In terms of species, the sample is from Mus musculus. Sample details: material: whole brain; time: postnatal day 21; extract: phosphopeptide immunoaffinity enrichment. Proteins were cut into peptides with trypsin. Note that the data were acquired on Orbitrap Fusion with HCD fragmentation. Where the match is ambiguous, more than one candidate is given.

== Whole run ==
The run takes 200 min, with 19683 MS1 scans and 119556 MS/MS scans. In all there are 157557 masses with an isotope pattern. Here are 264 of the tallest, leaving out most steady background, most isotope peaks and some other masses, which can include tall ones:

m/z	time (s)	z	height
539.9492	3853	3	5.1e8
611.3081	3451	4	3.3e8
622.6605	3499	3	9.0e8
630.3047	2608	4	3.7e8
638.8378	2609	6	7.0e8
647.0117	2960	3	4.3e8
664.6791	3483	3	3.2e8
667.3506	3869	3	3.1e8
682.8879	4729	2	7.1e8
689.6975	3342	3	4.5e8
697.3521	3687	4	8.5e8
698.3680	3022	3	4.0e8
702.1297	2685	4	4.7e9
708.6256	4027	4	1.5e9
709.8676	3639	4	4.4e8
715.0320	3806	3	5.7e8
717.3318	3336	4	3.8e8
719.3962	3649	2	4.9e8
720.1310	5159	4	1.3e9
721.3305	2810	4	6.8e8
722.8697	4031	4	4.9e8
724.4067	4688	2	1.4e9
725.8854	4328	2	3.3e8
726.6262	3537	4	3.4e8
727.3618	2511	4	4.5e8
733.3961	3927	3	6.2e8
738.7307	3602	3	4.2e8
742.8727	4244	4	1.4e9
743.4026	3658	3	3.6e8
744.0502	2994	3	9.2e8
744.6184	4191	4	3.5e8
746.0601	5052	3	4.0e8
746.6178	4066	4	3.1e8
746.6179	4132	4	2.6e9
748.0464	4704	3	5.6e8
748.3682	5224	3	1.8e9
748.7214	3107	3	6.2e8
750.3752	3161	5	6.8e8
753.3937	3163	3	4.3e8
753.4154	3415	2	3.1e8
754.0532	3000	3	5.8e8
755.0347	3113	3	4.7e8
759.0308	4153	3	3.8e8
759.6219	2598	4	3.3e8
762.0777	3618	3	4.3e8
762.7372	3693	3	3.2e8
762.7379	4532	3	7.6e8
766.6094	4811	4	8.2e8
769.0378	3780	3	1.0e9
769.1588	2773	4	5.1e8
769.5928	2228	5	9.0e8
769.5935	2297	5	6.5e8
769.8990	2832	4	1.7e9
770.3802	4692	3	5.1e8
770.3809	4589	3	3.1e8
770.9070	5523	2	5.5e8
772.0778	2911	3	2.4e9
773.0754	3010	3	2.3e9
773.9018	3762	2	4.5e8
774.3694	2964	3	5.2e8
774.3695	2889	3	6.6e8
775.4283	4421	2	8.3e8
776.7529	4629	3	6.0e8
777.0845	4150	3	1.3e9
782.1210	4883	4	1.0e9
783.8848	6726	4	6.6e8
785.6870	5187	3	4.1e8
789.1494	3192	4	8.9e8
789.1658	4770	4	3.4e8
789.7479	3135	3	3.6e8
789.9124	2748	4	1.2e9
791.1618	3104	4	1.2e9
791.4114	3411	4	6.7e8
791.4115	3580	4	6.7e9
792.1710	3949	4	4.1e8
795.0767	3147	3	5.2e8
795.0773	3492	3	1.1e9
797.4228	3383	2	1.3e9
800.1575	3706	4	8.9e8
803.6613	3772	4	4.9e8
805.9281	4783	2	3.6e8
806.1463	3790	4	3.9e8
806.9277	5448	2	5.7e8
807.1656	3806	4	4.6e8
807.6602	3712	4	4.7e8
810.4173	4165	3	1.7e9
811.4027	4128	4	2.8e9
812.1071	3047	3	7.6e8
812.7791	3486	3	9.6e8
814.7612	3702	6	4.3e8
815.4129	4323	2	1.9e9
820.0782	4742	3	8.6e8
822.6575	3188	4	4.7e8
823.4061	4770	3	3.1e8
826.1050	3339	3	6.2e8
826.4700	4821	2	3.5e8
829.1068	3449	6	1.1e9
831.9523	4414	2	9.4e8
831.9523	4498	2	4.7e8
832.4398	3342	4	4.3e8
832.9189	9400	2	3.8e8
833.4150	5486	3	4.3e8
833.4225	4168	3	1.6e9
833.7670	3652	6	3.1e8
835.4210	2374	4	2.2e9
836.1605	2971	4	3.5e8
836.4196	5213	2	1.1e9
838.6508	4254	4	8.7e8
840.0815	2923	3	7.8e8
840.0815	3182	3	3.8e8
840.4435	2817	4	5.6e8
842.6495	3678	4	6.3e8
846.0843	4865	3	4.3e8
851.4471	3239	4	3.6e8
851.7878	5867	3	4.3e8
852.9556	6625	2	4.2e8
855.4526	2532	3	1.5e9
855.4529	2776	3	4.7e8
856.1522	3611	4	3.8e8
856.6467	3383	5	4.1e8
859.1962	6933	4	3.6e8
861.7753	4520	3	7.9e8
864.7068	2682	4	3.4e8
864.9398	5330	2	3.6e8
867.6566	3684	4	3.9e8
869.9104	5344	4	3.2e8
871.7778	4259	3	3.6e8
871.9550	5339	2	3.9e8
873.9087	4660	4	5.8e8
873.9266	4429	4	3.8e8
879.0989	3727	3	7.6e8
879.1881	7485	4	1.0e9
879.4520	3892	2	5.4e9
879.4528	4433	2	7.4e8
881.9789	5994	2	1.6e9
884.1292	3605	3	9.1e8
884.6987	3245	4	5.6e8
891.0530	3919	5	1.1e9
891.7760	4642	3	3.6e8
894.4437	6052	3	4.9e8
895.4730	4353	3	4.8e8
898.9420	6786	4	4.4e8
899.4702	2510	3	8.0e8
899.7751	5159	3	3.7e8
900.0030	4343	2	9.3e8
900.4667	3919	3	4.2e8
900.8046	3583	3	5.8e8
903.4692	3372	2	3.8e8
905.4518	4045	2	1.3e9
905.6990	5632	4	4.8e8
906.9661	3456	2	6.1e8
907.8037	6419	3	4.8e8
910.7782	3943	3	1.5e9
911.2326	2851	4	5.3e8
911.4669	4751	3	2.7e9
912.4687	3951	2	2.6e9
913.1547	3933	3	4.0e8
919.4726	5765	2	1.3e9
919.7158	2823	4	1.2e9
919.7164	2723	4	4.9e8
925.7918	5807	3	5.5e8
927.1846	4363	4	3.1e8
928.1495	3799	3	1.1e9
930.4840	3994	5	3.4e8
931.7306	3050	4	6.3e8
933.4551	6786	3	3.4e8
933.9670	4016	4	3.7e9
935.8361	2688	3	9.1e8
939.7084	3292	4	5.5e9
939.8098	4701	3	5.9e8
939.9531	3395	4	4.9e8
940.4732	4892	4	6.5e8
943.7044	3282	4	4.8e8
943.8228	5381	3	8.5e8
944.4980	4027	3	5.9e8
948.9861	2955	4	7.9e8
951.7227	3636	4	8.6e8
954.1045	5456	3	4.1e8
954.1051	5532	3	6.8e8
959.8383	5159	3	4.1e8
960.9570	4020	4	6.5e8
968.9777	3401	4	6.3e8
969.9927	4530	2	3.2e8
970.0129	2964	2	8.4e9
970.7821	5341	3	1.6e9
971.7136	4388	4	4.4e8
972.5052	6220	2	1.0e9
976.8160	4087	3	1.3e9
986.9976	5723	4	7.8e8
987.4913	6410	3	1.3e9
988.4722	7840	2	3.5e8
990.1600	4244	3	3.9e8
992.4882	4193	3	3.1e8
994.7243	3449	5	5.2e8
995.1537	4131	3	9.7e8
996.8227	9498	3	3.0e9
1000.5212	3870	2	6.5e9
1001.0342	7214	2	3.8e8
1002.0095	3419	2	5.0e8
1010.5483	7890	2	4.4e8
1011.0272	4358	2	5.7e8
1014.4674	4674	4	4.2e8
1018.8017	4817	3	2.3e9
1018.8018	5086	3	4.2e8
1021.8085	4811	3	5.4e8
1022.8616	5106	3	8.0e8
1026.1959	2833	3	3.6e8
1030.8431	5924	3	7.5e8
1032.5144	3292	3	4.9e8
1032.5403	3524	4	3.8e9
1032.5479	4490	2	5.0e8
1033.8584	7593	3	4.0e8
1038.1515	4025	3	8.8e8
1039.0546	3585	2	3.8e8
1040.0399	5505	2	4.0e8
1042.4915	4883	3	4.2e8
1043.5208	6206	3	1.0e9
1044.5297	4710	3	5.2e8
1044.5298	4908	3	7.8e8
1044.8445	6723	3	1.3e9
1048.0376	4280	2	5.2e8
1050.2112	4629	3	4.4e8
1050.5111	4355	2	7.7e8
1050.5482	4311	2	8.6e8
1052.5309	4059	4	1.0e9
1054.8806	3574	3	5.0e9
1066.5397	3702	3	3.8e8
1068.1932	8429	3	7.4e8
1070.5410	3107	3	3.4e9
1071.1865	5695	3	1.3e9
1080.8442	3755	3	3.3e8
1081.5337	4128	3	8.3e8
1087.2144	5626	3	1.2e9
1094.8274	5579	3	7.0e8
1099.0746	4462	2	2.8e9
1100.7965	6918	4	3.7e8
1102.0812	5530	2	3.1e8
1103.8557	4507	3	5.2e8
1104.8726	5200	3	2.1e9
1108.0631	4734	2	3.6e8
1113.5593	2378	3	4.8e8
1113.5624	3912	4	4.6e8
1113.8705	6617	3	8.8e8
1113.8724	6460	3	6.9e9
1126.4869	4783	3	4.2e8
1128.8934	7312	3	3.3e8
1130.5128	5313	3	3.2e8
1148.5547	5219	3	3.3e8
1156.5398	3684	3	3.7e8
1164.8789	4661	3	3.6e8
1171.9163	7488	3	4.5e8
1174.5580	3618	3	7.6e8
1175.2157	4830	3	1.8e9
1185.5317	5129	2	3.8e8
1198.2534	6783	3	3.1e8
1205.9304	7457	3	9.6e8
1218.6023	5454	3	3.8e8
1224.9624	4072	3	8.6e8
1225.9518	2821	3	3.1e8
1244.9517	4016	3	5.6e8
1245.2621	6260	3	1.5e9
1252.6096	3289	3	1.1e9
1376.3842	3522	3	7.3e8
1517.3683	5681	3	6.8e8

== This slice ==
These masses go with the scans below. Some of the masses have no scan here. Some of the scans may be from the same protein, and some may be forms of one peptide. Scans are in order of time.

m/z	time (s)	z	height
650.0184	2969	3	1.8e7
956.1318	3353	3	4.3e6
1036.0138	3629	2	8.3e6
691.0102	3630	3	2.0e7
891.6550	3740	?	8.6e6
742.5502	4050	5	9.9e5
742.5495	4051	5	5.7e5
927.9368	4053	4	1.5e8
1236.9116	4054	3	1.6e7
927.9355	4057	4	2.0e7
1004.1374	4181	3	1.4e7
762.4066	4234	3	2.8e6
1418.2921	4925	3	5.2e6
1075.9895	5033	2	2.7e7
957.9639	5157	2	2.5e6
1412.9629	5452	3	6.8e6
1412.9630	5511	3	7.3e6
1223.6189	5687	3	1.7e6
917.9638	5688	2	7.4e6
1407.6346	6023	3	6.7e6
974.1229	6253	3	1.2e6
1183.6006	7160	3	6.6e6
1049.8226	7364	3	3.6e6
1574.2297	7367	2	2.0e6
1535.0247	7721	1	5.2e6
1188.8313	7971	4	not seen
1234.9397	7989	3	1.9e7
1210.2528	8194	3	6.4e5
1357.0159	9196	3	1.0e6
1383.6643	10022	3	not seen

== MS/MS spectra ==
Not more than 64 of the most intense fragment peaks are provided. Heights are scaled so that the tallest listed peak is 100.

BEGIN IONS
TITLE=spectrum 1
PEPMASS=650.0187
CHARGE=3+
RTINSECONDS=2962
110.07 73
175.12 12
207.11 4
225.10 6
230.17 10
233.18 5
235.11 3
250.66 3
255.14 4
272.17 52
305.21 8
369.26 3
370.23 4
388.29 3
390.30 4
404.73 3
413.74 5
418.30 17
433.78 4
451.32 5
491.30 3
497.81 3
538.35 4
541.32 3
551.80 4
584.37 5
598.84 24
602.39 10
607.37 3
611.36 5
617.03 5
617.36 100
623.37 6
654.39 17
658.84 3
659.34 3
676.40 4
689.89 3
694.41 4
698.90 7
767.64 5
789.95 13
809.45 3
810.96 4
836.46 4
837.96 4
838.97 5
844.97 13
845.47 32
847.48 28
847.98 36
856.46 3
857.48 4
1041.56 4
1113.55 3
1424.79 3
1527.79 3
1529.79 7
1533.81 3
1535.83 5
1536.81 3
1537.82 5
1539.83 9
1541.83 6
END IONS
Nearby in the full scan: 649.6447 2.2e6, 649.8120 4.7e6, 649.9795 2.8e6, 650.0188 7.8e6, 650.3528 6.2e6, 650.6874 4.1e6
Likeliest peptide: (+304.21)-K(+304.21)EQSDISIS(+79.97)PR
Reliability: 0.95
Identified fragments: parent-98(3+) at 617.36, y2 at 272.17, b5(2+) at 598.84, y6-98 at 654.39, b9-98(2+) at 789.95, y1 at 175.12, intact tag at 305.21, b7(2+) at 698.90, y2-17 at 255.14, b2(2+) at 433.78, y10-98 at 1113.55, b1(2+) at 369.26, b7-18(2+) at 689.89, b3(2+) at 497.81

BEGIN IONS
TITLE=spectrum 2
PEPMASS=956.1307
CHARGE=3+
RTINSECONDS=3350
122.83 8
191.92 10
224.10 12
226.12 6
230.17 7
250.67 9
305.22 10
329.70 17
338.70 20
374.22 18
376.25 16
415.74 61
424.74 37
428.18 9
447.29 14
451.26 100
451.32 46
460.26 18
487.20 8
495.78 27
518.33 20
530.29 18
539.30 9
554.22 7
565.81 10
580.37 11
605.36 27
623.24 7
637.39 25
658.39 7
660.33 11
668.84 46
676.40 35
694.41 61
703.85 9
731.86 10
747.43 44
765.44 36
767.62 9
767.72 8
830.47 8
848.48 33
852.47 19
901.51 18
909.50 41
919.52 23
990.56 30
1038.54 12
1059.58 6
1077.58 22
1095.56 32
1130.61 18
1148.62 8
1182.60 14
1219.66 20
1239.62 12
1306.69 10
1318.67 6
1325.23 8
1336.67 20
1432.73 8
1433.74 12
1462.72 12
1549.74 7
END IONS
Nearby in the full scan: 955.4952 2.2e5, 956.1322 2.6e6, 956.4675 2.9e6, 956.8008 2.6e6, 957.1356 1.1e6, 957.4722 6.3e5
Likeliest peptide: (+304.21)-AAASAATAASAASGS(+79.97)PGSGEGSAGGEK(+304.21)
Reliability: 0.98
Identified fragments: y4 at 694.41, y12(2+) at 668.84, y1 at 451.32, b6 at 747.43, y7 at 909.50, y5 at 765.44, b5 at 676.40, b7 at 848.48, y9 at 1095.56, b9 at 990.56, b4 at 605.36, y3 at 637.39, b8 at 919.52, b10 at 1077.58, b3 at 518.33, b12 at 1219.66, y12 at 1336.67, y4-18(2+) at 338.70, y6 at 852.47, b8-18 at 901.51, y5-18(2+) at 374.22, b11-18 at 1130.61, b1 at 376.25, y10 at 1182.60, b2 at 447.29, y14-98 at 1462.72, y11 at 1239.62, y8 at 1038.54, b15-98 iso1 at 1433.74, y2 at 580.37, y14-98(2+) at 731.86, b13 at 1306.69, intact tag at 305.22, int PGSGE at 428.18, b15-98 at 1432.73, b7-18 at 830.47, b11 at 1148.62, b5-18 at 658.39, y15-98 at 1549.74, b10-18 at 1059.58, y12-18 at 1318.67

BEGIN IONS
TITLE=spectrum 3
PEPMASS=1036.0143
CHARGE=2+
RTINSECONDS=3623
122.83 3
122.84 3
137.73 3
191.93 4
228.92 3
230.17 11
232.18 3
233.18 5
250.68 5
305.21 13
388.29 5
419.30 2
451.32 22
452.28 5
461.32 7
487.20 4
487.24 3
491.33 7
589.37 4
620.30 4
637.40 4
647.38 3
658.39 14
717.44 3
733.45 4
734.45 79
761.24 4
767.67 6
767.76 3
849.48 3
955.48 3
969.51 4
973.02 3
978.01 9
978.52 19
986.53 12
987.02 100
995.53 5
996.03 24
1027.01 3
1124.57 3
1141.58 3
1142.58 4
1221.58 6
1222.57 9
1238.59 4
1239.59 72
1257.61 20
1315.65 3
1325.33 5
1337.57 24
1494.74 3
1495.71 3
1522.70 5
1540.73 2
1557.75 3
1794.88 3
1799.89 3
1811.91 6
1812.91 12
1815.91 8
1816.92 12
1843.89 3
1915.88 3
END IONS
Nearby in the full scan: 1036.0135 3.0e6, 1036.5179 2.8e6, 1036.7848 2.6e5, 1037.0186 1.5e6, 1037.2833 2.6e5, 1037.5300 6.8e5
Likeliest peptide: (+304.21)-RQS(+79.97)SSYEDPWK(+304.21)
Reliability: 0.95
Identified fragments: parent-98(2+) at 987.02, y3 at 734.45, b8-98 at 1239.59, b8 at 1337.57, y1 at 451.32, y5 at 978.52, b3-98 at 658.39, intact tag at 305.21, b1 at 461.32, b10-98 at 1522.70, b6-98 at 995.53, y2 at 637.40, b8-98(2+) at 620.30, b2 at 589.37, y6 iso1 at 1142.58, parent-18(2+) at 1027.01, b7-98 at 1124.57, y6 at 1141.58, y8 at 1315.65, y4 at 849.48

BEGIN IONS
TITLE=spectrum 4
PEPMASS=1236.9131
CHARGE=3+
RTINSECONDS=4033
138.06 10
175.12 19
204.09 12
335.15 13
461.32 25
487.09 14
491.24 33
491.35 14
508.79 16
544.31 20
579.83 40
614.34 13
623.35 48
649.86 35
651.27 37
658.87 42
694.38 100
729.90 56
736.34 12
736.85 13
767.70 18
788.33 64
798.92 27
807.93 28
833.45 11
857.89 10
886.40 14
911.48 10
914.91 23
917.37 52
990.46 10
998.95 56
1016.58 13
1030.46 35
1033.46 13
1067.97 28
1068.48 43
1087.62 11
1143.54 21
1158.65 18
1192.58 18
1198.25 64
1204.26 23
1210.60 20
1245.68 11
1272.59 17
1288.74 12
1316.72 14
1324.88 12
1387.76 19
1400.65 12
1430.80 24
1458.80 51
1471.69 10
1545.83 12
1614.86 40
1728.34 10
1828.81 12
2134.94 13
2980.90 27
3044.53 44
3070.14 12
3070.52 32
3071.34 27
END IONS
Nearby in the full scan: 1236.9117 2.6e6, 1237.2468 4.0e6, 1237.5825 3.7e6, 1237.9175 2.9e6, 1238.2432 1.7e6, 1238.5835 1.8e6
Likeliest peptide: (+304.21)-RPAASSAAAASAAASS(+79.97)PAGGGGEAQELLEHC(+57.02)GVC(+57.02)R
Reliability: 0.99
Identified fragments: b13(2+) at 694.38, y6 at 788.33, b14(2+) at 729.90, y19(2+) at 998.95, y7 at 917.37, b14 at 1458.80, b11(2+) at 623.35, b12(2+) at 658.87, b16-98 at 1614.86, b10(2+) at 579.83, y5 at 651.27, y8 at 1030.46, b12-18(2+) at 649.86, y4 at 491.24, b16-98(2+) at 807.93, b1 at 461.32, a14 at 1430.80, y17(2+) at 914.91, y9 at 1143.54, b9(2+) at 544.31, y1 at 175.12, b13 at 1387.76, b10 at 1158.65, y10 at 1272.59, b8(2+) at 508.79, y16(2+) at 886.40, b12 at 1316.72, b11-18(2+) at 614.34, y2 at 335.15, b8 at 1016.58, y20-98(2+) at 1033.46, y12(2+) iso1 at 736.85, y11 at 1400.65, b15 at 1545.83, y12(2+) at 736.34, a12 at 1288.74, y17 at 1828.81, b9 at 1087.62, b11 at 1245.68, y15(2+) at 857.89, y12 at 1471.69

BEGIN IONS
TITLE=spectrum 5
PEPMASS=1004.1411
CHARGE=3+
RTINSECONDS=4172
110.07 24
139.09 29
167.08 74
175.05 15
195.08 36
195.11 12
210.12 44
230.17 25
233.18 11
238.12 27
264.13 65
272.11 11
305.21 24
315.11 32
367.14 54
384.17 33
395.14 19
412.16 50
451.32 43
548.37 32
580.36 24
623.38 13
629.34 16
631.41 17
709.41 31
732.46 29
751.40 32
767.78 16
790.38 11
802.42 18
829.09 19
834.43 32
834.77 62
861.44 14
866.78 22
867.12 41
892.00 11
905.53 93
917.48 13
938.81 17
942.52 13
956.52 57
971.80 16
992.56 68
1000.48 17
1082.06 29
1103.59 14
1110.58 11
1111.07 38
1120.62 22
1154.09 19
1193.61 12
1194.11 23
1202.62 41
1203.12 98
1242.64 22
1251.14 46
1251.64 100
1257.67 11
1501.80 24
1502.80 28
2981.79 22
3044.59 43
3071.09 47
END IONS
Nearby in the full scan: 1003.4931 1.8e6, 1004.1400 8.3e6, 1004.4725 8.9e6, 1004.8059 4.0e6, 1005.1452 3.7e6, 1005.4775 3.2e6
Likeliest peptide: (+304.21)-GSC(+57.02)GLS(+79.97)RVDS(+79.97)TTC(+57.02)LFPVEEK(+304.21)
Reliability: 0.15
Also possible: (+304.21)-GS(+79.97)C(+57.02)GLSRVDS(+79.97)TTC(+57.02)LFPVEEK(+304.21) (0.10); (+304.21)-GS(+79.97)C(+57.02)GLS(+79.97)RVDSTTC(+57.02)LFPVEEK(+304.21) (0.10); (+304.21)-GSC(+57.02)GLS(+79.97)RVDST(+79.97)TC(+57.02)LFPVEEK(+304.21) (0.05)
Too few site-determining ions to place the modification firmly.
Identified fragments, assuming the first: y5 at 905.53, y1 at 451.32, y3 at 709.41, y2 at 580.36, intact tag at 305.21, b8-98 at 1103.59

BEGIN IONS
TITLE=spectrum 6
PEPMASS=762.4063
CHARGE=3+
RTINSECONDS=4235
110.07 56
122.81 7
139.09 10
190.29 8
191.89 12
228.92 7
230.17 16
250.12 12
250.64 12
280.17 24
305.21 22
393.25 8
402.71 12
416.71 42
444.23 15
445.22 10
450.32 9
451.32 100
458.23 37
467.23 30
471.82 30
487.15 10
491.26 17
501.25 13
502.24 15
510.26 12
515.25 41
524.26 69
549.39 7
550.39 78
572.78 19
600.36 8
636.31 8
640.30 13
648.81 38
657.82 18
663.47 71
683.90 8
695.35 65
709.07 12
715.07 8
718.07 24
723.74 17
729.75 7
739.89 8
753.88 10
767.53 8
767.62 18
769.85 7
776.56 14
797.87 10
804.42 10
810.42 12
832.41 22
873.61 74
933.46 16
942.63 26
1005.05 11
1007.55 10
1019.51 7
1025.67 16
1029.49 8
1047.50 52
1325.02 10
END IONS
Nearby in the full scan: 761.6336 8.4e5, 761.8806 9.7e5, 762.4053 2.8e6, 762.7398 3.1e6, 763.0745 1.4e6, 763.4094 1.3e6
Likeliest peptide: (+304.21)-TSSDHTNPTS(+79.97)PLLVK(+304.21)
Reliability: 0.99
Identified fragments: y1 at 451.32, y2 at 550.39, y5 at 873.61, y3 at 663.47, b7(2+) at 524.26, b4 at 695.35, Imm-H at 110.07, b7 at 1047.50, b5(2+) at 416.71, b7-18(2+) at 515.25, b6-18(2+) at 458.23, b6(2+) at 467.23, y6-98(2+) at 471.82, y6-98 at 942.63, intact tag at 305.21, b5 at 832.41, b8(2+) at 572.78, b10-98(2+) at 657.82, b6 at 933.46, y4 at 776.56, a5 at 804.42, b7-18 at 1029.49, parent-98(3+) at 729.75, a7 at 1019.51

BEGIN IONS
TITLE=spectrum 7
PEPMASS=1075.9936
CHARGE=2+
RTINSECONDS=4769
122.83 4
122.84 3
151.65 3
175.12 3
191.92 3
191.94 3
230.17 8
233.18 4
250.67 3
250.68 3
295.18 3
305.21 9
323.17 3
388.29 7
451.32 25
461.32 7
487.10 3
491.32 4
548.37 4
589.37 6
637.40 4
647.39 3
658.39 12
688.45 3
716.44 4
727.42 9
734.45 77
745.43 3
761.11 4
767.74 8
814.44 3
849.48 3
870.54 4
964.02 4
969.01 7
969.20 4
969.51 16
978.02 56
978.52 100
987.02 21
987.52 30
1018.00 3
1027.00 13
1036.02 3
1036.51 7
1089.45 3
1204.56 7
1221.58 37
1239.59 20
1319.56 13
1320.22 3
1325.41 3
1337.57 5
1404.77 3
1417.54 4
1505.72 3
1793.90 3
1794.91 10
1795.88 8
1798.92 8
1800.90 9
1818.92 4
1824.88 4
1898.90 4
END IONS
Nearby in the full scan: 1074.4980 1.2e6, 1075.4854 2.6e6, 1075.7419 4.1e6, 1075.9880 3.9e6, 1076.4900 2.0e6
Likeliest peptide: (+304.21)-RQS(+79.97)SSY(+79.97)EDPWK(+304.21)
Reliability: 0.30
Also possible: (+304.21)-RQS(+79.97)SS(+79.97)YEDPWK(+304.21) (0.25); (+304.21)-RQSS(+79.97)SY(+79.97)EDPWK(+304.21) (0.15); (+304.21)-RQSS(+79.97)S(+79.97)YEDPWK(+304.21) (0.10)
Too few site-determining ions to place the modification firmly.
Identified fragments, assuming the first: y5 at 978.52, y3 at 734.45, y1 at 451.32, parent-98(2+) at 1027.00, b8-98 at 1319.56, b3-98 at 658.39, intact tag at 305.21, b1 at 461.32, b2 at 589.37, y3-18 at 716.44, y2 at 637.40, b8 at 1417.54, b4-98 at 745.43, y4 at 849.48

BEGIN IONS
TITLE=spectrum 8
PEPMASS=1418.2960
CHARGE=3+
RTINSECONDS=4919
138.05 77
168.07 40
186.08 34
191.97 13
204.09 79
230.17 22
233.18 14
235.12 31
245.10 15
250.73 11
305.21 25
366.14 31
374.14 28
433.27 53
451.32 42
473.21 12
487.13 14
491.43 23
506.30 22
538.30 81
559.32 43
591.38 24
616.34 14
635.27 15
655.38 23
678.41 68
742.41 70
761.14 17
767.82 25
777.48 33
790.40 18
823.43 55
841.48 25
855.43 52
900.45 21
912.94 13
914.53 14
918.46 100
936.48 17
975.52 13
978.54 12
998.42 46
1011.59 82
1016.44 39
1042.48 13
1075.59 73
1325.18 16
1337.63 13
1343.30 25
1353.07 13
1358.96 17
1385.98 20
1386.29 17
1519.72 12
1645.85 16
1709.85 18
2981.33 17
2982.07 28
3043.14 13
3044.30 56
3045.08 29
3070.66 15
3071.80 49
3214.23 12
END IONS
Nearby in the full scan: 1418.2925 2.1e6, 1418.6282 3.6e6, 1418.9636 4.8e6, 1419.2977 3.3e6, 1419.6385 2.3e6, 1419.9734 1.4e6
Likeliest peptide: (+304.21)-QGS(+79.97)GSSQPM(+15.99)EVQEGYGFGSDDPYSSAEPHVSGM(+15.99)K(+304.21)
Reliability: 0.85
Also possible: (+304.21)-QGSGS(+79.97)SQPM(+15.99)EVQEGYGFGSDDPYSSAEPHVSGM(+15.99)K(+304.21) (0.05)
Too few site-determining ions to place the modification firmly.
Identified fragments, assuming the first: b7-98 at 918.46, y7-64 at 1011.59, y7(2+) at 538.30, y7 at 1075.59, y4 at 742.41, y4-64 at 678.41, y13-64(2+) at 823.43, b1 at 433.27, y13(2+) at 855.43, b7-18 at 998.42, b3-98 at 559.32, y1 at 451.32, b7 at 1016.44, y5-64 at 777.48, int PM(+15.99)E at 374.14, y5 at 841.48, intact tag at 305.21, y3-64 at 591.38, y3 at 655.38, y7-64(2+) at 506.30, y13 at 1709.85, b6-98 at 790.40, y13-64 at 1645.85, int PYSSAE at 635.27, b4-98 at 616.34, y6-64 at 914.53, y17(2+) at 1042.48, y14(2+) at 912.94, y6 at 978.54, int PM(+15.99)EV at 473.21

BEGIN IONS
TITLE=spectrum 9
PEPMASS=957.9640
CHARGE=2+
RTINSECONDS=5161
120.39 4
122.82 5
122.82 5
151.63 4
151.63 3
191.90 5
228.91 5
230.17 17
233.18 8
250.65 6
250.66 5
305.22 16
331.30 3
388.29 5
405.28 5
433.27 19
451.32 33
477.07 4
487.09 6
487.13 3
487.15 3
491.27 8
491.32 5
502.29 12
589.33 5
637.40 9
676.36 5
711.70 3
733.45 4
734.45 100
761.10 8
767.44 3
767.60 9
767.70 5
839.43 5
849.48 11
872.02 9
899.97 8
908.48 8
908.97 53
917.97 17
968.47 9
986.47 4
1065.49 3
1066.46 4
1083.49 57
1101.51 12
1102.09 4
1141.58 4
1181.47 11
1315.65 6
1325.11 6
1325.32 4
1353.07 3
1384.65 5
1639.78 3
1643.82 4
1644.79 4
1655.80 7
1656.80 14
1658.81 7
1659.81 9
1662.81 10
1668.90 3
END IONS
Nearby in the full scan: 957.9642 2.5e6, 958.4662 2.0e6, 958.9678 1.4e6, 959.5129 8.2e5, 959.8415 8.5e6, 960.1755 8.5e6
Against scan 3, the neutral mass is about 156.10 Da lighter. Shared peaks include that scan's y1, y2, y3, y4, y6 and y8. Shifted by that mass: that scan's b2 to 433.27 (b1 here), b8 to 1181.47 (b7 here).
Likeliest peptide: (+304.21)-QS(+79.97)SSYEDPWK(+304.21)
Reliability: 0.90
Identified fragments: y3 at 734.45, b7-98 at 1083.49, parent-98(2+) at 908.97, y1 at 451.32, b1 at 433.27, intact tag at 305.22, b2-98 at 502.29, y4 at 849.48, b7 at 1181.47, y2 at 637.40, b6-98 at 968.47, y8 at 1315.65, b4-98 at 676.36, b5-98 at 839.43, b3-98 at 589.33, a1 at 405.28, y6 at 1141.58

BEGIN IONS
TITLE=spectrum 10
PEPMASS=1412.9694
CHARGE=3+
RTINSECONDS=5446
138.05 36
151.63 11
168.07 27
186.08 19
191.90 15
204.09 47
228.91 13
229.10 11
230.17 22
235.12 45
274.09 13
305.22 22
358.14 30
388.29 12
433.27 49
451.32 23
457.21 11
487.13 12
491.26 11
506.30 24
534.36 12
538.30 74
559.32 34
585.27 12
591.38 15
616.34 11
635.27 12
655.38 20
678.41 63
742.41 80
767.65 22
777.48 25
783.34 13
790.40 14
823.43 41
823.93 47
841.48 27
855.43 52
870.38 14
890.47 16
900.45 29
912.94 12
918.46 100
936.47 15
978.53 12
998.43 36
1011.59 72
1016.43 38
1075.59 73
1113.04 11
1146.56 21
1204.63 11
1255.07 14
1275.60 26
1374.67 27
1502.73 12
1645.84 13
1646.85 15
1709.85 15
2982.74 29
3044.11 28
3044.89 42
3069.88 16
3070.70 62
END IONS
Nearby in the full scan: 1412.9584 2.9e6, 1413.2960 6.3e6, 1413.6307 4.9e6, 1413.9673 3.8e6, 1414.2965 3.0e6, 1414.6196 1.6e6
Against scan 8, this peptide measures about 15.98 Da lighter. The peaks in common include that scan's y4, y5, y6, y7, y7(2+), y13, y13(2+) and y14(2+).
Likeliest peptide: (+304.21)-QGS(+79.97)GSSQPMEVQEGYGFGSDDPYSSAEPHVSGM(+15.99)K(+304.21)
Reliability: 0.98
Identified fragments: b7-98 at 918.46, y4 at 742.41, y7(2+) at 538.30, y7 at 1075.59, y7-64 at 1011.59, y4-64 at 678.41, y13(2+) at 855.43, b1 at 433.27, y13-64(2+) iso1 at 823.93, int PH at 235.12, y13-64(2+) at 823.43, b7 at 1016.43, b7-18 at 998.43, b3-98 at 559.32, int PME at 358.14, b11-98 at 1374.67, y5 at 841.48, b10-98 at 1275.60, y5-64 at 777.48, y7-64(2+) at 506.30, y1 at 451.32, intact tag at 305.22, b9-98 at 1146.56, y3 at 655.38, y3-64 at 591.38, y13-64 iso1 at 1646.85, y13 at 1709.85, b6-18 at 870.38, b6-98 at 790.40, b5-18 at 783.34, y13-64 at 1645.84, b12-98 at 1502.73, int PYSSAE at 635.27, y14(2+) at 912.94, int PMEVQ at 585.27, y6 at 978.53, y2-64 at 534.36, b4-98 at 616.34, y8 at 1204.63, int PM at 229.10, int PMEV at 457.21

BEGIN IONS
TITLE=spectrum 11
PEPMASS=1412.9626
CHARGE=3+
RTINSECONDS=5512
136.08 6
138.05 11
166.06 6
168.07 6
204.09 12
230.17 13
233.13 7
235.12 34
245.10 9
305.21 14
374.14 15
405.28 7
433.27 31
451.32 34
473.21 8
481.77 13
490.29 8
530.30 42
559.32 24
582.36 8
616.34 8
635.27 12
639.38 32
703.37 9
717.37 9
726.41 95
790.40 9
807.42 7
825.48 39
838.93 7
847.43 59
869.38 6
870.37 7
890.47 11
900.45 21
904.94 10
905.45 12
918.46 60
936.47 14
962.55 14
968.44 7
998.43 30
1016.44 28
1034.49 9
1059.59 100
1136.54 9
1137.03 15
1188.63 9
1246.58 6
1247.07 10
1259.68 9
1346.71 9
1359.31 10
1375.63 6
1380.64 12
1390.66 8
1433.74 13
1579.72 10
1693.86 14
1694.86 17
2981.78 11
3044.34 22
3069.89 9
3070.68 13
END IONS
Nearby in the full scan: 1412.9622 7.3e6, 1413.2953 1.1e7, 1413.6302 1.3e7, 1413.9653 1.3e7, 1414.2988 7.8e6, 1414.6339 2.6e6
The same precursor as scan 10. A modification may sit on another residue here, which would move the fragments between the two sites. Shared peaks include scan 10's b1, b7 and y1.
Likeliest peptide: (+304.21)-QGS(+79.97)GSSQPM(+15.99)EVQEGYGFGSDDPYSSAEPHVSGMK(+304.21)
Reliability: 0.90
Also possible: (+304.21)-QGSGS(+79.97)SQPM(+15.99)EVQEGYGFGSDDPYSSAEPHVSGMK(+304.21) (0.05)
Too few site-determining ions to place the modification firmly.
Identified fragments, assuming the first: y7 at 1059.59, y4 at 726.41, b7-98 at 918.46, y13(2+) at 847.43, y7(2+) at 530.30, y5 at 825.48, int PH at 235.12, y1 at 451.32, y3 at 639.38, b1 at 433.27, b7-18 at 998.43, b7 at 1016.44, b3-98 at 559.32, y13 iso1 at 1694.86, y19(2+) iso1 at 1137.03, int PM(+15.99)E at 374.14, y6 at 962.55, y13 at 1693.86, intact tag at 305.21, y6(2+) at 481.77, y11 at 1433.74, int PYSSAE at 635.27, y14(2+) iso1 at 905.45, y21(2+) iso1 at 1247.07, y14(2+) at 904.94, y8 at 1188.63, b6-98 at 790.40, y19(2+) at 1136.54, y10 at 1346.71, b5-98 at 703.37, y17(2+) at 1034.49, y11(2+) at 717.37, y9 at 1259.68, int PM(+15.99) at 245.10, b11-98 at 1390.66, y2 at 582.36, int PM(+15.99)EV at 473.21, b2 at 490.29, b4-98 at 616.34, a1 at 405.28, b6-18 at 870.37, Imm-Y at 136.08, y21(2+) at 1246.58

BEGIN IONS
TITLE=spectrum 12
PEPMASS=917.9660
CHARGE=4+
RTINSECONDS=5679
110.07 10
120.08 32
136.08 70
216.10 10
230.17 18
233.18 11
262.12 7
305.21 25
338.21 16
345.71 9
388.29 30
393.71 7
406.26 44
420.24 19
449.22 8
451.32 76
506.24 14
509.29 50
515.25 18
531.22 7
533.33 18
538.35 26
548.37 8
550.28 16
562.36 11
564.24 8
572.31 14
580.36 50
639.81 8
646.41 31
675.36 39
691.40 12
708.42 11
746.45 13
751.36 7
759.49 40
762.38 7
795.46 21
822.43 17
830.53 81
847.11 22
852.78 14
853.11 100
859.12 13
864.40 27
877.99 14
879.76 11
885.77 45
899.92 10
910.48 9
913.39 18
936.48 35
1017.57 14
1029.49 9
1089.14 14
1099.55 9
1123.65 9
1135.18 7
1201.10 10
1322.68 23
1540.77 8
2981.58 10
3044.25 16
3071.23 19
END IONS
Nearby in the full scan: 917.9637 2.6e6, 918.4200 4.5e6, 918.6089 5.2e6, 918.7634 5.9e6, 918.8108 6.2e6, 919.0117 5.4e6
Likeliest peptide: (+304.21)-TSS(+79.97)DHTNPTS(+79.97)PLLVK(+304.21)PSDLSEENK(+304.21)
Reliability: 0.45
Also possible: (+304.21)-TS(+79.97)SDHTNPTS(+79.97)PLLVK(+304.21)PSDLSEENK(+304.21) (0.20); (+304.21)-TSSDHT(+79.97)NPTS(+79.97)PLLVK(+304.21)PSDLSEENK(+304.21) (0.20)
Too few site-determining ions to place the modification firmly.
Identified fragments, assuming the first: y1 at 451.32, b1 at 406.26, intact tag at 305.21, y9 at 1322.68, b7-98(2+) at 515.25, y10(2+) at 877.99, y14(2+) at 1089.14, Imm-H at 110.07, y15-98(2+) at 1123.65, b7-98 at 1029.49, y5 at 910.48, b7(2+) at 564.24

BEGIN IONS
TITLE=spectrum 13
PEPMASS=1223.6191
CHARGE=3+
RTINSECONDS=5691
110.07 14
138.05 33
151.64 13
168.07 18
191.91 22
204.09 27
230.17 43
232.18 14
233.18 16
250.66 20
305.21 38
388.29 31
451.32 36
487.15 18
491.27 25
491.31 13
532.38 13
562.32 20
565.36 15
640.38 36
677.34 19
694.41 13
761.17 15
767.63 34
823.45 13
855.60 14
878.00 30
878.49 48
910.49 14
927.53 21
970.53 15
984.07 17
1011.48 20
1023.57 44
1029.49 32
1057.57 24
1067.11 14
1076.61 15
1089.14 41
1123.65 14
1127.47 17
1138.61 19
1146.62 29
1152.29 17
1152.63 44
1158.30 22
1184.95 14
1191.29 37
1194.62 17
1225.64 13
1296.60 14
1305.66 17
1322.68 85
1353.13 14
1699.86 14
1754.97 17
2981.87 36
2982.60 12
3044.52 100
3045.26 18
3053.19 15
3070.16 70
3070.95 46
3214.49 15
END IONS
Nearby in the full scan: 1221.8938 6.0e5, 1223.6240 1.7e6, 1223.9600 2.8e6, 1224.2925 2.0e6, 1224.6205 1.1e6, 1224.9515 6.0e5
Likeliest peptide: (+304.21)-TSS(+79.97)DHTNPTS(+79.97)PLLVK(+304.21)PSDLSEENK(+304.21)
Reliability: 0.40
Also possible: (+304.21)-T(+79.97)SSDHTNPTS(+79.97)PLLVK(+304.21)PSDLSEENK(+304.21) (0.25); (+304.21)-TS(+79.97)SDHTNPTS(+79.97)PLLVK(+304.21)PSDLSEENK(+304.21) (0.25)
Too few site-determining ions to place the modification firmly.
Identified fragments, assuming the first: y9 at 1322.68, y10(2+) iso1 at 878.49, y6 at 1023.57, y14(2+) at 1089.14, intact tag at 305.21, y1 at 451.32, b7-98 at 1029.49, y10(2+) at 878.00, y11(2+) at 927.53, b3-98 at 562.32, b4-98 at 677.34, y7 at 1138.61, y12(2+) at 984.07, y9-17 at 1305.66, y10 at 1754.97, b7 at 1127.47, y2 at 565.36, y5 at 910.49, y15-98(2+) at 1123.65, int PLLVK(+304.21) at 855.60, Imm-H at 110.07, y3 at 694.41, y4 at 823.45, y8 at 1225.64

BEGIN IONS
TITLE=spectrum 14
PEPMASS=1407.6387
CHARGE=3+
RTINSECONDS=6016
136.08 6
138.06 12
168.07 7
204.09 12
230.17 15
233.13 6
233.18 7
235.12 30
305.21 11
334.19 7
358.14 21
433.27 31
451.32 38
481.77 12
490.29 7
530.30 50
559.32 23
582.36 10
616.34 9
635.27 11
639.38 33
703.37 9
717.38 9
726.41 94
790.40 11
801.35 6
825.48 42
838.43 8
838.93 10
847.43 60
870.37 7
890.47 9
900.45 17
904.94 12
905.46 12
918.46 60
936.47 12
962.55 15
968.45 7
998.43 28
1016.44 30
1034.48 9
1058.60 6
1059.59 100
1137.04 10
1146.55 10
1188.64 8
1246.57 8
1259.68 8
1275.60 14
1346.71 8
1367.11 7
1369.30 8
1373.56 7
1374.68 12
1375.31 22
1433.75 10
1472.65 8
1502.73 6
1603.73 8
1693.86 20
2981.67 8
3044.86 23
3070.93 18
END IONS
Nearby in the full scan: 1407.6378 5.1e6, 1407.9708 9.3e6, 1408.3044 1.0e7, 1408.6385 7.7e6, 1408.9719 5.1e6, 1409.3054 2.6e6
Against scan 11, this peptide measures about 15.97 Da lighter. Shared peaks include scan 11's y10, y11, y11(2+), y13, y13(2+), y14(2+), y17(2+) and y21(2+).
Likeliest peptide: (+304.21)-QGS(+79.97)GSSQPMEVQEGYGFGSDDPYSSAEPHVSGMK(+304.21)
Reliability: 0.95
Identified fragments: y7 at 1059.59, y4 at 726.41, y13(2+) at 847.43, b7-98 at 918.46, y7(2+) at 530.30, y5 at 825.48, y1 at 451.32, y3 at 639.38, b1 at 433.27, int PH at 235.12, b7 at 1016.44, b7-18 at 998.43, b3-98 at 559.32, int PME at 358.14, y13 at 1693.86, y6 at 962.55, b10-98 at 1275.60, y6(2+) at 481.77, y14(2+) at 904.94, b6-98 at 790.40, intact tag at 305.21, int PYSSAE at 635.27, b9-98 at 1146.55, y11 at 1433.75, y2 at 582.36, y13-18(2+) iso1 at 838.93, y17(2+) at 1034.48, b4-98 at 616.34, b5-98 at 703.37, y11(2+) at 717.38, y9 at 1259.68, b11 at 1472.65, y8 at 1188.64, y21(2+) at 1246.57, y13-18(2+) at 838.43, y10 at 1346.71, b10 at 1373.56, b6-18 at 870.37, b2 at 490.29, int PHV at 334.19, b12-98 at 1502.73, Imm-Y at 136.08, b5 at 801.35

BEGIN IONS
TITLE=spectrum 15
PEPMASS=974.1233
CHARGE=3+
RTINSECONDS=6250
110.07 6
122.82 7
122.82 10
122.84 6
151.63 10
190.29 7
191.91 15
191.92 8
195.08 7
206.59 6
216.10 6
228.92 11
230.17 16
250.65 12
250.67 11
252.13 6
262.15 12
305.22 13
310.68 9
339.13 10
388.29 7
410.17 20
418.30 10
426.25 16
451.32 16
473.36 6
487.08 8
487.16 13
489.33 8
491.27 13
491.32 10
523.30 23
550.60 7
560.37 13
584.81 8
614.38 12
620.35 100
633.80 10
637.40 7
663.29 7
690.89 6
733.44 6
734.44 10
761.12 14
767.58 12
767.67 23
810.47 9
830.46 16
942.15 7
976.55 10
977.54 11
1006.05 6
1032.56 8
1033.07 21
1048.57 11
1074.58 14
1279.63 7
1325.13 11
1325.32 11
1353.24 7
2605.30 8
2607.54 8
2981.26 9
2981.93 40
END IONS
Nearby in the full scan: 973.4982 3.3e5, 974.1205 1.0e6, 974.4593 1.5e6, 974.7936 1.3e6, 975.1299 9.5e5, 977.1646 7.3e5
Likeliest peptide: (+304.21)-LAASYS(+79.97)SDSENQGSYSGVIPPPPGR
Reliability: 0.25
Also possible: (+304.21)-LAASYSSDSENQGSY(+79.97)SGVIPPPPGR (0.20); (+304.21)-LAASYSS(+79.97)DSENQGSYSGVIPPPPGR (0.20); (+304.21)-LAASYSSDS(+79.97)ENQGSYSGVIPPPPGR (0.10)
Too few site-determining ions to place the modification firmly.
Identified fragments, assuming the first: y6 at 620.35, y5 at 523.30, y4 at 426.25, b3 at 560.37, intact tag at 305.22, y5(2+) at 262.15, b1 at 418.30, y10 at 976.55, y6(2+) at 310.68, b5 at 810.47, b2 at 489.33, int PPG at 252.13, y7 at 733.44

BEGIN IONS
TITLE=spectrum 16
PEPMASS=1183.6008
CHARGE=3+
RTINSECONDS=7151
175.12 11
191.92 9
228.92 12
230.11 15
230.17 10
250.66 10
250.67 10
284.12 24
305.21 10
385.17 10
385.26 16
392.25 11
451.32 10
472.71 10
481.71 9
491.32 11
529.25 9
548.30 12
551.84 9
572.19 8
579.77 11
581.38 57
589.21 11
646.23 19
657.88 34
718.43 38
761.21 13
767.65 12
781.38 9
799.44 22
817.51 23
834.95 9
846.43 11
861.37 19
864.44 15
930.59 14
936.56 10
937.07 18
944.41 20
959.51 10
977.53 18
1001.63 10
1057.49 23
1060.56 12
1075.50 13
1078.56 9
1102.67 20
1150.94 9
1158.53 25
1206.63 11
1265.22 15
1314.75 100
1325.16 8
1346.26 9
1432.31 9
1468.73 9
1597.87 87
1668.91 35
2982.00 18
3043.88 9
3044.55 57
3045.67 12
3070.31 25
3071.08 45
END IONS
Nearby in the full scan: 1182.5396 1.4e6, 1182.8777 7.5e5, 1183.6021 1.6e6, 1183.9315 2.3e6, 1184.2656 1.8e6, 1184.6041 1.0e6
Likeliest peptide: (+304.21)-SSS(+79.97)SQTLTQFDSNIAPADPDTAIVHPVPIR
Reliability: 0.40
Also possible: (+304.21)-SS(+79.97)SSQTLTQFDSNIAPADPDTAIVHPVPIR (0.35); (+304.21)-SSSS(+79.97)QTLTQFDSNIAPADPDTAIVHPVPIR (0.20)
Too few site-determining ions to place the modification firmly.
Identified fragments, assuming the first: y12 at 1314.75, y15 at 1597.87, y5 at 581.38, y6 at 718.43, y16 at 1668.91, y12(2+) at 657.88, b8-18 at 1158.53, int PAD at 284.12, y7 at 817.51, b7-18 at 1057.49, y15(2+) at 799.44, y10 at 1102.67, b6-18 at 944.41, b5 at 861.37, b7-98 at 977.53, y3 at 385.26, b6-98 at 864.44, int QT at 230.11, y8 at 930.59, b7 at 1075.50, b3-98 at 548.30, b9-98 at 1206.63, y1 at 175.12, b1 at 392.25, y9 at 1001.63, intact tag at 305.21, int PDTA at 385.17, y16(2+) at 834.95, b8-98 at 1078.56, y10(2+) at 551.84, b11-98 at 1468.73, parent-98(3+) at 1150.94

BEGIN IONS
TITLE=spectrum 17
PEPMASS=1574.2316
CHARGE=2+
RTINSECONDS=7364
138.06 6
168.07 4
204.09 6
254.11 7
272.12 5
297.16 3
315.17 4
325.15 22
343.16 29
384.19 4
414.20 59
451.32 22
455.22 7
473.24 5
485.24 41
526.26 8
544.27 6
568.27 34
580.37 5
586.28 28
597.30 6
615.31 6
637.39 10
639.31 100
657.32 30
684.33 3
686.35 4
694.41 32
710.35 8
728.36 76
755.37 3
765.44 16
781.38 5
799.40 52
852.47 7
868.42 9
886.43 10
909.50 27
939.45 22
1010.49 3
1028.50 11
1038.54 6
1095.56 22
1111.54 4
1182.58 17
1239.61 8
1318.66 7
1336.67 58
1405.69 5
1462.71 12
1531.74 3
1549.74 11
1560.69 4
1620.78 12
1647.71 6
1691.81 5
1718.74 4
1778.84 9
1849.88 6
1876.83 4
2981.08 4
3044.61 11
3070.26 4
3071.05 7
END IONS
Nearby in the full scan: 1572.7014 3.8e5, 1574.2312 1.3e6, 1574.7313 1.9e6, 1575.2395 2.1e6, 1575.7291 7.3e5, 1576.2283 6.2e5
Compared with scan 2, this peptide measures about 281.08 Da heavier. Recurring here: that scan's y5, y6, y7, y8, y9, y10, y11 and y12. Moved by the same mass: that scan's b1 to 657.32 (b8 here), b2 to 728.36 (b9 here), b3 to 799.40 (b10 here), b4 to 886.43 (b11 here), b6 to 1028.50 (b13 here).
Likeliest peptide: (+42.01)-AASAAATAAASAATAASAASGS(+79.97)PGSGEGSAGGEK(+304.21)
Reliability: 0.99
Identified fragments: b8-18 at 639.31, b9 at 728.36, b5 at 414.20, y12 at 1336.67, b10 at 799.40, b6 at 485.24, b7-18 at 568.27, y4 at 694.41, b8 at 657.32, b4 at 343.16, b7 at 586.28, y7 at 909.50, y1 at 451.32, b4-18 at 325.15, y9 at 1095.56, b12-18 at 939.45, y10 at 1182.58, y5 at 765.44, y14-98 at 1462.71, y16-98 at 1620.78, y15-98 at 1549.74, b13 at 1028.50, b11 at 886.43, y3 at 637.39, b11-18 at 868.42, y18-98 at 1778.84, b9-18 at 710.35, y11 at 1239.61, b3-18 at 254.11, y12-18 at 1318.66, y6 at 852.47, y19-98 at 1849.88, y8 at 1038.54, y15 at 1647.71, y2 at 580.37, y13-98 at 1405.69, y17-98 at 1691.81, b3 at 272.12, b10-18 at 781.38, y18 at 1876.83, y14 at 1560.69, a4 at 315.17, b14-18 at 1111.54, b13-18 at 1010.49

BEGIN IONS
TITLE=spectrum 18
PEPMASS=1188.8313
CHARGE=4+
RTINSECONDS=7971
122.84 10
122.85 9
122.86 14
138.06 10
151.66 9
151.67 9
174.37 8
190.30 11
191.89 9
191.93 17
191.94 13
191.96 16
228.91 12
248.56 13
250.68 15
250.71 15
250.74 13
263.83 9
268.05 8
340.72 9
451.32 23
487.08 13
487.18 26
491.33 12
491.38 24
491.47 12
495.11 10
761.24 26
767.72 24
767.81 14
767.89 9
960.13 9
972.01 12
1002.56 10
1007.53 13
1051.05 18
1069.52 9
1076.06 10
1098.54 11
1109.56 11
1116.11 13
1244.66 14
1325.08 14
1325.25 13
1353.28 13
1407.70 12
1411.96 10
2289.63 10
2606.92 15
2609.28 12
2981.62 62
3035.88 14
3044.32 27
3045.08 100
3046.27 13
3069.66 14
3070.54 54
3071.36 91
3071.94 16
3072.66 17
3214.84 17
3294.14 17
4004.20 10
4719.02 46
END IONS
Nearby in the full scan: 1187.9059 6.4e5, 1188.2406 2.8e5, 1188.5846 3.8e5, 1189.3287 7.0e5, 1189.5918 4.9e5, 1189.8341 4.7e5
Likeliest peptide: no reliable match

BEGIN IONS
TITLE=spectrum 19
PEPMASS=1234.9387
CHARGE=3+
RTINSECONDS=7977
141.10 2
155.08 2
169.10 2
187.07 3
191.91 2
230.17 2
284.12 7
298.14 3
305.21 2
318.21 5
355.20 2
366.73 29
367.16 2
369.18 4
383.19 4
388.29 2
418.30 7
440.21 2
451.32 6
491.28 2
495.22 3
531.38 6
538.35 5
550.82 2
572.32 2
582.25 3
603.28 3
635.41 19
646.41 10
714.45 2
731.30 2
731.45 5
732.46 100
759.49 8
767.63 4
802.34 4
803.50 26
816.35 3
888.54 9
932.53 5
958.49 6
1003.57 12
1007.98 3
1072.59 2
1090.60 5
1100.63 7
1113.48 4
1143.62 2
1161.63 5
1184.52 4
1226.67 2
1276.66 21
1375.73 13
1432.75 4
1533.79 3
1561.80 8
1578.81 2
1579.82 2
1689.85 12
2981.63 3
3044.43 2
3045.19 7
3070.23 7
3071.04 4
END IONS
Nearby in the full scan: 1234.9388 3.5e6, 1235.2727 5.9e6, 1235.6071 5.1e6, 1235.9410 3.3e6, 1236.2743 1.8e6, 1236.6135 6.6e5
Likeliest peptide: (+304.21)-LIDLEDSADVGEQPGEVGYSGS(+79.97)PAEAPPSK(+304.21)
Reliability: 0.85
Also possible: (+304.21)-LIDLEDSADVGEQPGEVGYS(+79.97)GSPAEAPPSK(+304.21) (0.10)
Too few site-determining ions to place the modification firmly.
Identified fragments, assuming the first: y4 at 732.46, y4(2+) at 366.73, y5 at 803.50, b9 at 1276.66, y3 at 635.41, b10 at 1375.73, b6 at 1003.57, b13 at 1689.85, b3 at 646.41, b5 at 888.54, b12 at 1561.80, b4 at 759.49, int PGE at 284.12, b1 at 418.30, y8 at 1100.63, b2 at 531.38, y1 at 451.32, y17-98(2+) at 958.49, y6 at 932.53, b8 at 1161.63, y2 at 538.35, b7 at 1090.60, y3(2+) at 318.21, int PGEV at 383.19, int PAEA at 369.18, b11 at 1432.75, int PAE at 298.14, int AD at 187.07, y13-98 at 1533.79, int PGEVGY at 603.28, int PA at 169.10, y10-98 at 1226.67, y4-18 at 714.45, b8-18 at 1143.62, int PGEVG at 440.21, intact tag at 305.21, int PG at 155.08, int PA-28 at 141.10, y8(2+) at 550.82, b7-18 at 1072.59

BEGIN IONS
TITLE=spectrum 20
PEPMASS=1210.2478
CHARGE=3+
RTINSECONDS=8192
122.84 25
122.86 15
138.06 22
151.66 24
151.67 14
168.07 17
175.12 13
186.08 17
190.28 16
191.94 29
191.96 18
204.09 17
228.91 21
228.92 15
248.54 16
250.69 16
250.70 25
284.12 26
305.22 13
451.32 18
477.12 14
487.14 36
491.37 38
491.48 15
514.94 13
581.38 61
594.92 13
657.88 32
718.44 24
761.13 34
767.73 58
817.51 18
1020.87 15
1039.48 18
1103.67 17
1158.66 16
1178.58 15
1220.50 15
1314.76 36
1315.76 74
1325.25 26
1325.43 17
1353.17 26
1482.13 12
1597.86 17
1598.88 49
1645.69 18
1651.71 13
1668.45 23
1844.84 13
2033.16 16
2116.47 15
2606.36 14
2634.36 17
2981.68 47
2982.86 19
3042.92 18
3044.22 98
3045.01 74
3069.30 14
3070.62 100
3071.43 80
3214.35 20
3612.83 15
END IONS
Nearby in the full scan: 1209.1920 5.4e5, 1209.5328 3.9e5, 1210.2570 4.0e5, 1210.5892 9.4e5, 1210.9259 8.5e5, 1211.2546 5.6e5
Likeliest peptide: no reliable match

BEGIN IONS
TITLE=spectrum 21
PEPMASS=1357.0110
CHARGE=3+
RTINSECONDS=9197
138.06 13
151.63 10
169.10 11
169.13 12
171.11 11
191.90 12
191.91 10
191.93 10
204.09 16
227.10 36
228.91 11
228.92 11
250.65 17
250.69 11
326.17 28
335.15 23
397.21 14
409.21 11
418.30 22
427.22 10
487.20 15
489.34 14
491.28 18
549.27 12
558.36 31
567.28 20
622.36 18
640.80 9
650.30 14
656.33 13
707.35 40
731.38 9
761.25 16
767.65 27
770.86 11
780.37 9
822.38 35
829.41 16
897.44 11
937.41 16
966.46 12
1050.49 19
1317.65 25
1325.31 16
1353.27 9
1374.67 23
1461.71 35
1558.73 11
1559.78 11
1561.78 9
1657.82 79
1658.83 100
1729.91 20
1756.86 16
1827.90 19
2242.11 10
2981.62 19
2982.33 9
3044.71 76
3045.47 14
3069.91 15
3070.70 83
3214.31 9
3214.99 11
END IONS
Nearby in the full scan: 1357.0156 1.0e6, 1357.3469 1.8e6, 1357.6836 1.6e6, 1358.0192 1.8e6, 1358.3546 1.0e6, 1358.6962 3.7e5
Likeliest peptide: (+304.21)-LAS(+79.97)PSGSTSSGLEVVAPEVTSAPVSGPGILDDSATIC(+57.02)R
Reliability: 0.99
Identified fragments: y34(2+) at 1658.83, b14 at 1657.82, y6 at 707.35, int PE at 227.10, y7 at 822.38, y14 at 1461.71, b3-98 at 558.36, int PEV at 326.17, y12 at 1317.65, y13 at 1374.67, y2 at 335.15, b1 at 418.30, b16-98 at 1729.91, b16 at 1827.90, y9 at 1050.49, y16(2+) at 829.41, b15 at 1756.86, y8 at 937.41, int VAPE at 397.21, b2 at 489.34, b3 at 656.33, y4 at 549.27, b7-18 at 966.46, b13 at 1558.73, int GL at 171.11, b6 at 897.44, int AP at 169.10, int PEVT at 427.22, y22 at 2242.11

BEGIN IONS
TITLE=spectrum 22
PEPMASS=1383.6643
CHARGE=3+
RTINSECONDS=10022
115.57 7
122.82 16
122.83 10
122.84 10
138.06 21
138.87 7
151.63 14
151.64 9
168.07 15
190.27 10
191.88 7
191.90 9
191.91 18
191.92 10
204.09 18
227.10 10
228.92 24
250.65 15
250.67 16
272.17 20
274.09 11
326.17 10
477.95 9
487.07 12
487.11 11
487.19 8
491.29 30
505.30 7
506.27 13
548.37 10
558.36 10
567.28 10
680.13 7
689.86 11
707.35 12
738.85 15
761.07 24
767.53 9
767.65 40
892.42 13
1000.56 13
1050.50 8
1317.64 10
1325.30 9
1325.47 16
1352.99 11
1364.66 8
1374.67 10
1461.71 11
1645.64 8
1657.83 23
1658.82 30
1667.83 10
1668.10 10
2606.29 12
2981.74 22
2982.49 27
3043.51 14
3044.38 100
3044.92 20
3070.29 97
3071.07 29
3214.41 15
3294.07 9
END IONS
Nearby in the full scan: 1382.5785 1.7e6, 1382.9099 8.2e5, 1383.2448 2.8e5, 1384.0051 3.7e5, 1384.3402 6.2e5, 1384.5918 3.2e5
Likeliest peptide: (+304.21)-LAS(+79.97)PSGSTSSGLEVVAPEVTS(+79.97)APVSGPGILDDSATIC(+57.02)R
Reliability: 0.10
Also possible: (+304.21)-LAS(+79.97)PSGSTSS(+79.97)GLEVVAPEVTSAPVSGPGILDDSATIC(+57.02)R (0.10); (+304.21)-LAS(+79.97)PSGSTS(+79.97)SGLEVVAPEVTSAPVSGPGILDDSATIC(+57.02)R (0.05); (+304.21)-LAS(+79.97)PSGS(+79.97)TSSGLEVVAPEVTSAPVSGPGILDDSATIC(+57.02)R (0.05)
Too few site-determining ions to place the modification firmly.
Identified fragments, assuming the first: b14 at 1657.83, y6 at 707.35, y14 at 1461.71, y12 at 1317.64, y13 at 1374.67, b3-98 at 558.36, y9 at 1050.50

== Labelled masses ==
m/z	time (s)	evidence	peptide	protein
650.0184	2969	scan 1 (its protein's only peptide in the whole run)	(+304.21)-K(+304.21)EQSDISIS(+79.97)PR	Rsrc2 (rests on one peptide)
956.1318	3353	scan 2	(+304.21)-AAASAATAASAASGS(+79.97)PGSGEGSAGGEK(+304.21)	Trim28
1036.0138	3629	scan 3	(+304.21)-RQS(+79.97)SSYEDPWK(+304.21)	Reps1
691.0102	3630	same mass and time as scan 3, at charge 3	(+304.21)-RQS(+79.97)SSYEDPWK(+304.21)	Reps1
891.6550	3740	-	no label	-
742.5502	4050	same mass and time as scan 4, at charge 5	(+304.21)-RPAASSAAAASAAASS(+79.97)PAGGGGEAQELLEHC(+57.02)GVC(+57.02)R	Trim28
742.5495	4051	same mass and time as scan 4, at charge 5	(+304.21)-RPAASSAAAASAAASS(+79.97)PAGGGGEAQELLEHC(+57.02)GVC(+57.02)R	Trim28
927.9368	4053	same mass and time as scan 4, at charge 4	(+304.21)-RPAASSAAAASAAASS(+79.97)PAGGGGEAQELLEHC(+57.02)GVC(+57.02)R	Trim28
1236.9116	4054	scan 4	(+304.21)-RPAASSAAAASAAASS(+79.97)PAGGGGEAQELLEHC(+57.02)GVC(+57.02)R	Trim28
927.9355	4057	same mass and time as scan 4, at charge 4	(+304.21)-RPAASSAAAASAAASS(+79.97)PAGGGGEAQELLEHC(+57.02)GVC(+57.02)R	Trim28
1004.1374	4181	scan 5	(+304.21)-GSC(+57.02)GLS(+79.97)RVDS(+79.97)TTC(+57.02)LFPVEEK(+304.21) (only a guess)	Gfpt1, if the peptide is right
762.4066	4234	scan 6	(+304.21)-TSSDHTNPTS(+79.97)PLLVK(+304.21)	Reps1
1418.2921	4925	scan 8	(+304.21)-QGS(+79.97)GSSQPM(+15.99)EVQEGYGFGSDDPYSSAEPHVSGM(+15.99)K(+304.21) (site uncertain)	Trim28
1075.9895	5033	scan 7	(+304.21)-RQS(+79.97)SSY(+79.97)EDPWK(+304.21) (site uncertain)	Reps1
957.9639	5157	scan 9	(+304.21)-QS(+79.97)SSYEDPWK(+304.21)	Reps1
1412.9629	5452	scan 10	(+304.21)-QGS(+79.97)GSSQPMEVQEGYGFGSDDPYSSAEPHVSGM(+15.99)K(+304.21)	Trim28
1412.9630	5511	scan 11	(+304.21)-QGS(+79.97)GSSQPM(+15.99)EVQEGYGFGSDDPYSSAEPHVSGMK(+304.21) (site uncertain)	Trim28
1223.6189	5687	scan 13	(+304.21)-TSS(+79.97)DHTNPTS(+79.97)PLLVK(+304.21)PSDLSEENK(+304.21) (site uncertain)	Reps1
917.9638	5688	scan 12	(+304.21)-TSS(+79.97)DHTNPTS(+79.97)PLLVK(+304.21)PSDLSEENK(+304.21) (site uncertain)	Reps1
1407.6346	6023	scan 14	(+304.21)-QGS(+79.97)GSSQPMEVQEGYGFGSDDPYSSAEPHVSGMK(+304.21)	Trim28
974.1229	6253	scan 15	(+304.21)-LAASYS(+79.97)SDSENQGSYSGVIPPPPGR (only a guess)	Reps1, if the peptide is right
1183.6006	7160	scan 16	(+304.21)-SSS(+79.97)SQTLTQFDSNIAPADPDTAIVHPVPIR (site uncertain)	Reps1
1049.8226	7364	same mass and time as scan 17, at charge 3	(+42.01)-AASAAATAAASAATAASAASGS(+79.97)PGSGEGSAGGEK(+304.21)	Trim28
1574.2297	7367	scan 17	(+42.01)-AASAAATAAASAATAASAASGS(+79.97)PGSGEGSAGGEK(+304.21)	Trim28
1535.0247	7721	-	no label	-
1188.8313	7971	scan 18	no label	-
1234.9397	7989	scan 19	(+304.21)-LIDLEDSADVGEQPGEVGYSGS(+79.97)PAEAPPSK(+304.21) (site uncertain)	Reps1
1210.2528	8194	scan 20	no label	-
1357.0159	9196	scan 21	(+304.21)-LAS(+79.97)PSGSTSSGLEVVAPEVTSAPVSGPGILDDSATIC(+57.02)R	Trim28
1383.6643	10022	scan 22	(+304.21)-LAS(+79.97)PSGSTSSGLEVVAPEVTS(+79.97)APVSGPGILDDSATIC(+57.02)R (only a guess)	Trim28, if the peptide is right

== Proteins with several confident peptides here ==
- Scans 2, 4, 8, 10, 11, 14, 17 and 21: 5 peptides of Transcription intermediary factor 1-beta (Trim28, Q62318). These scans cover residues 2-70, 436-469 and 592-629 of its 834 residues. Scan 22 may belong here too.
- Scans 3, 6, 7, 9, 12, 13, 16 and 19: 6 peptides of RalBP1-associated Eps domain-containing protein 1 (Reps1, O54916). These scans cover residues 270-280, 371-400, 428-457 and 473-496 of its 795 residues. Scan 15 may belong here too.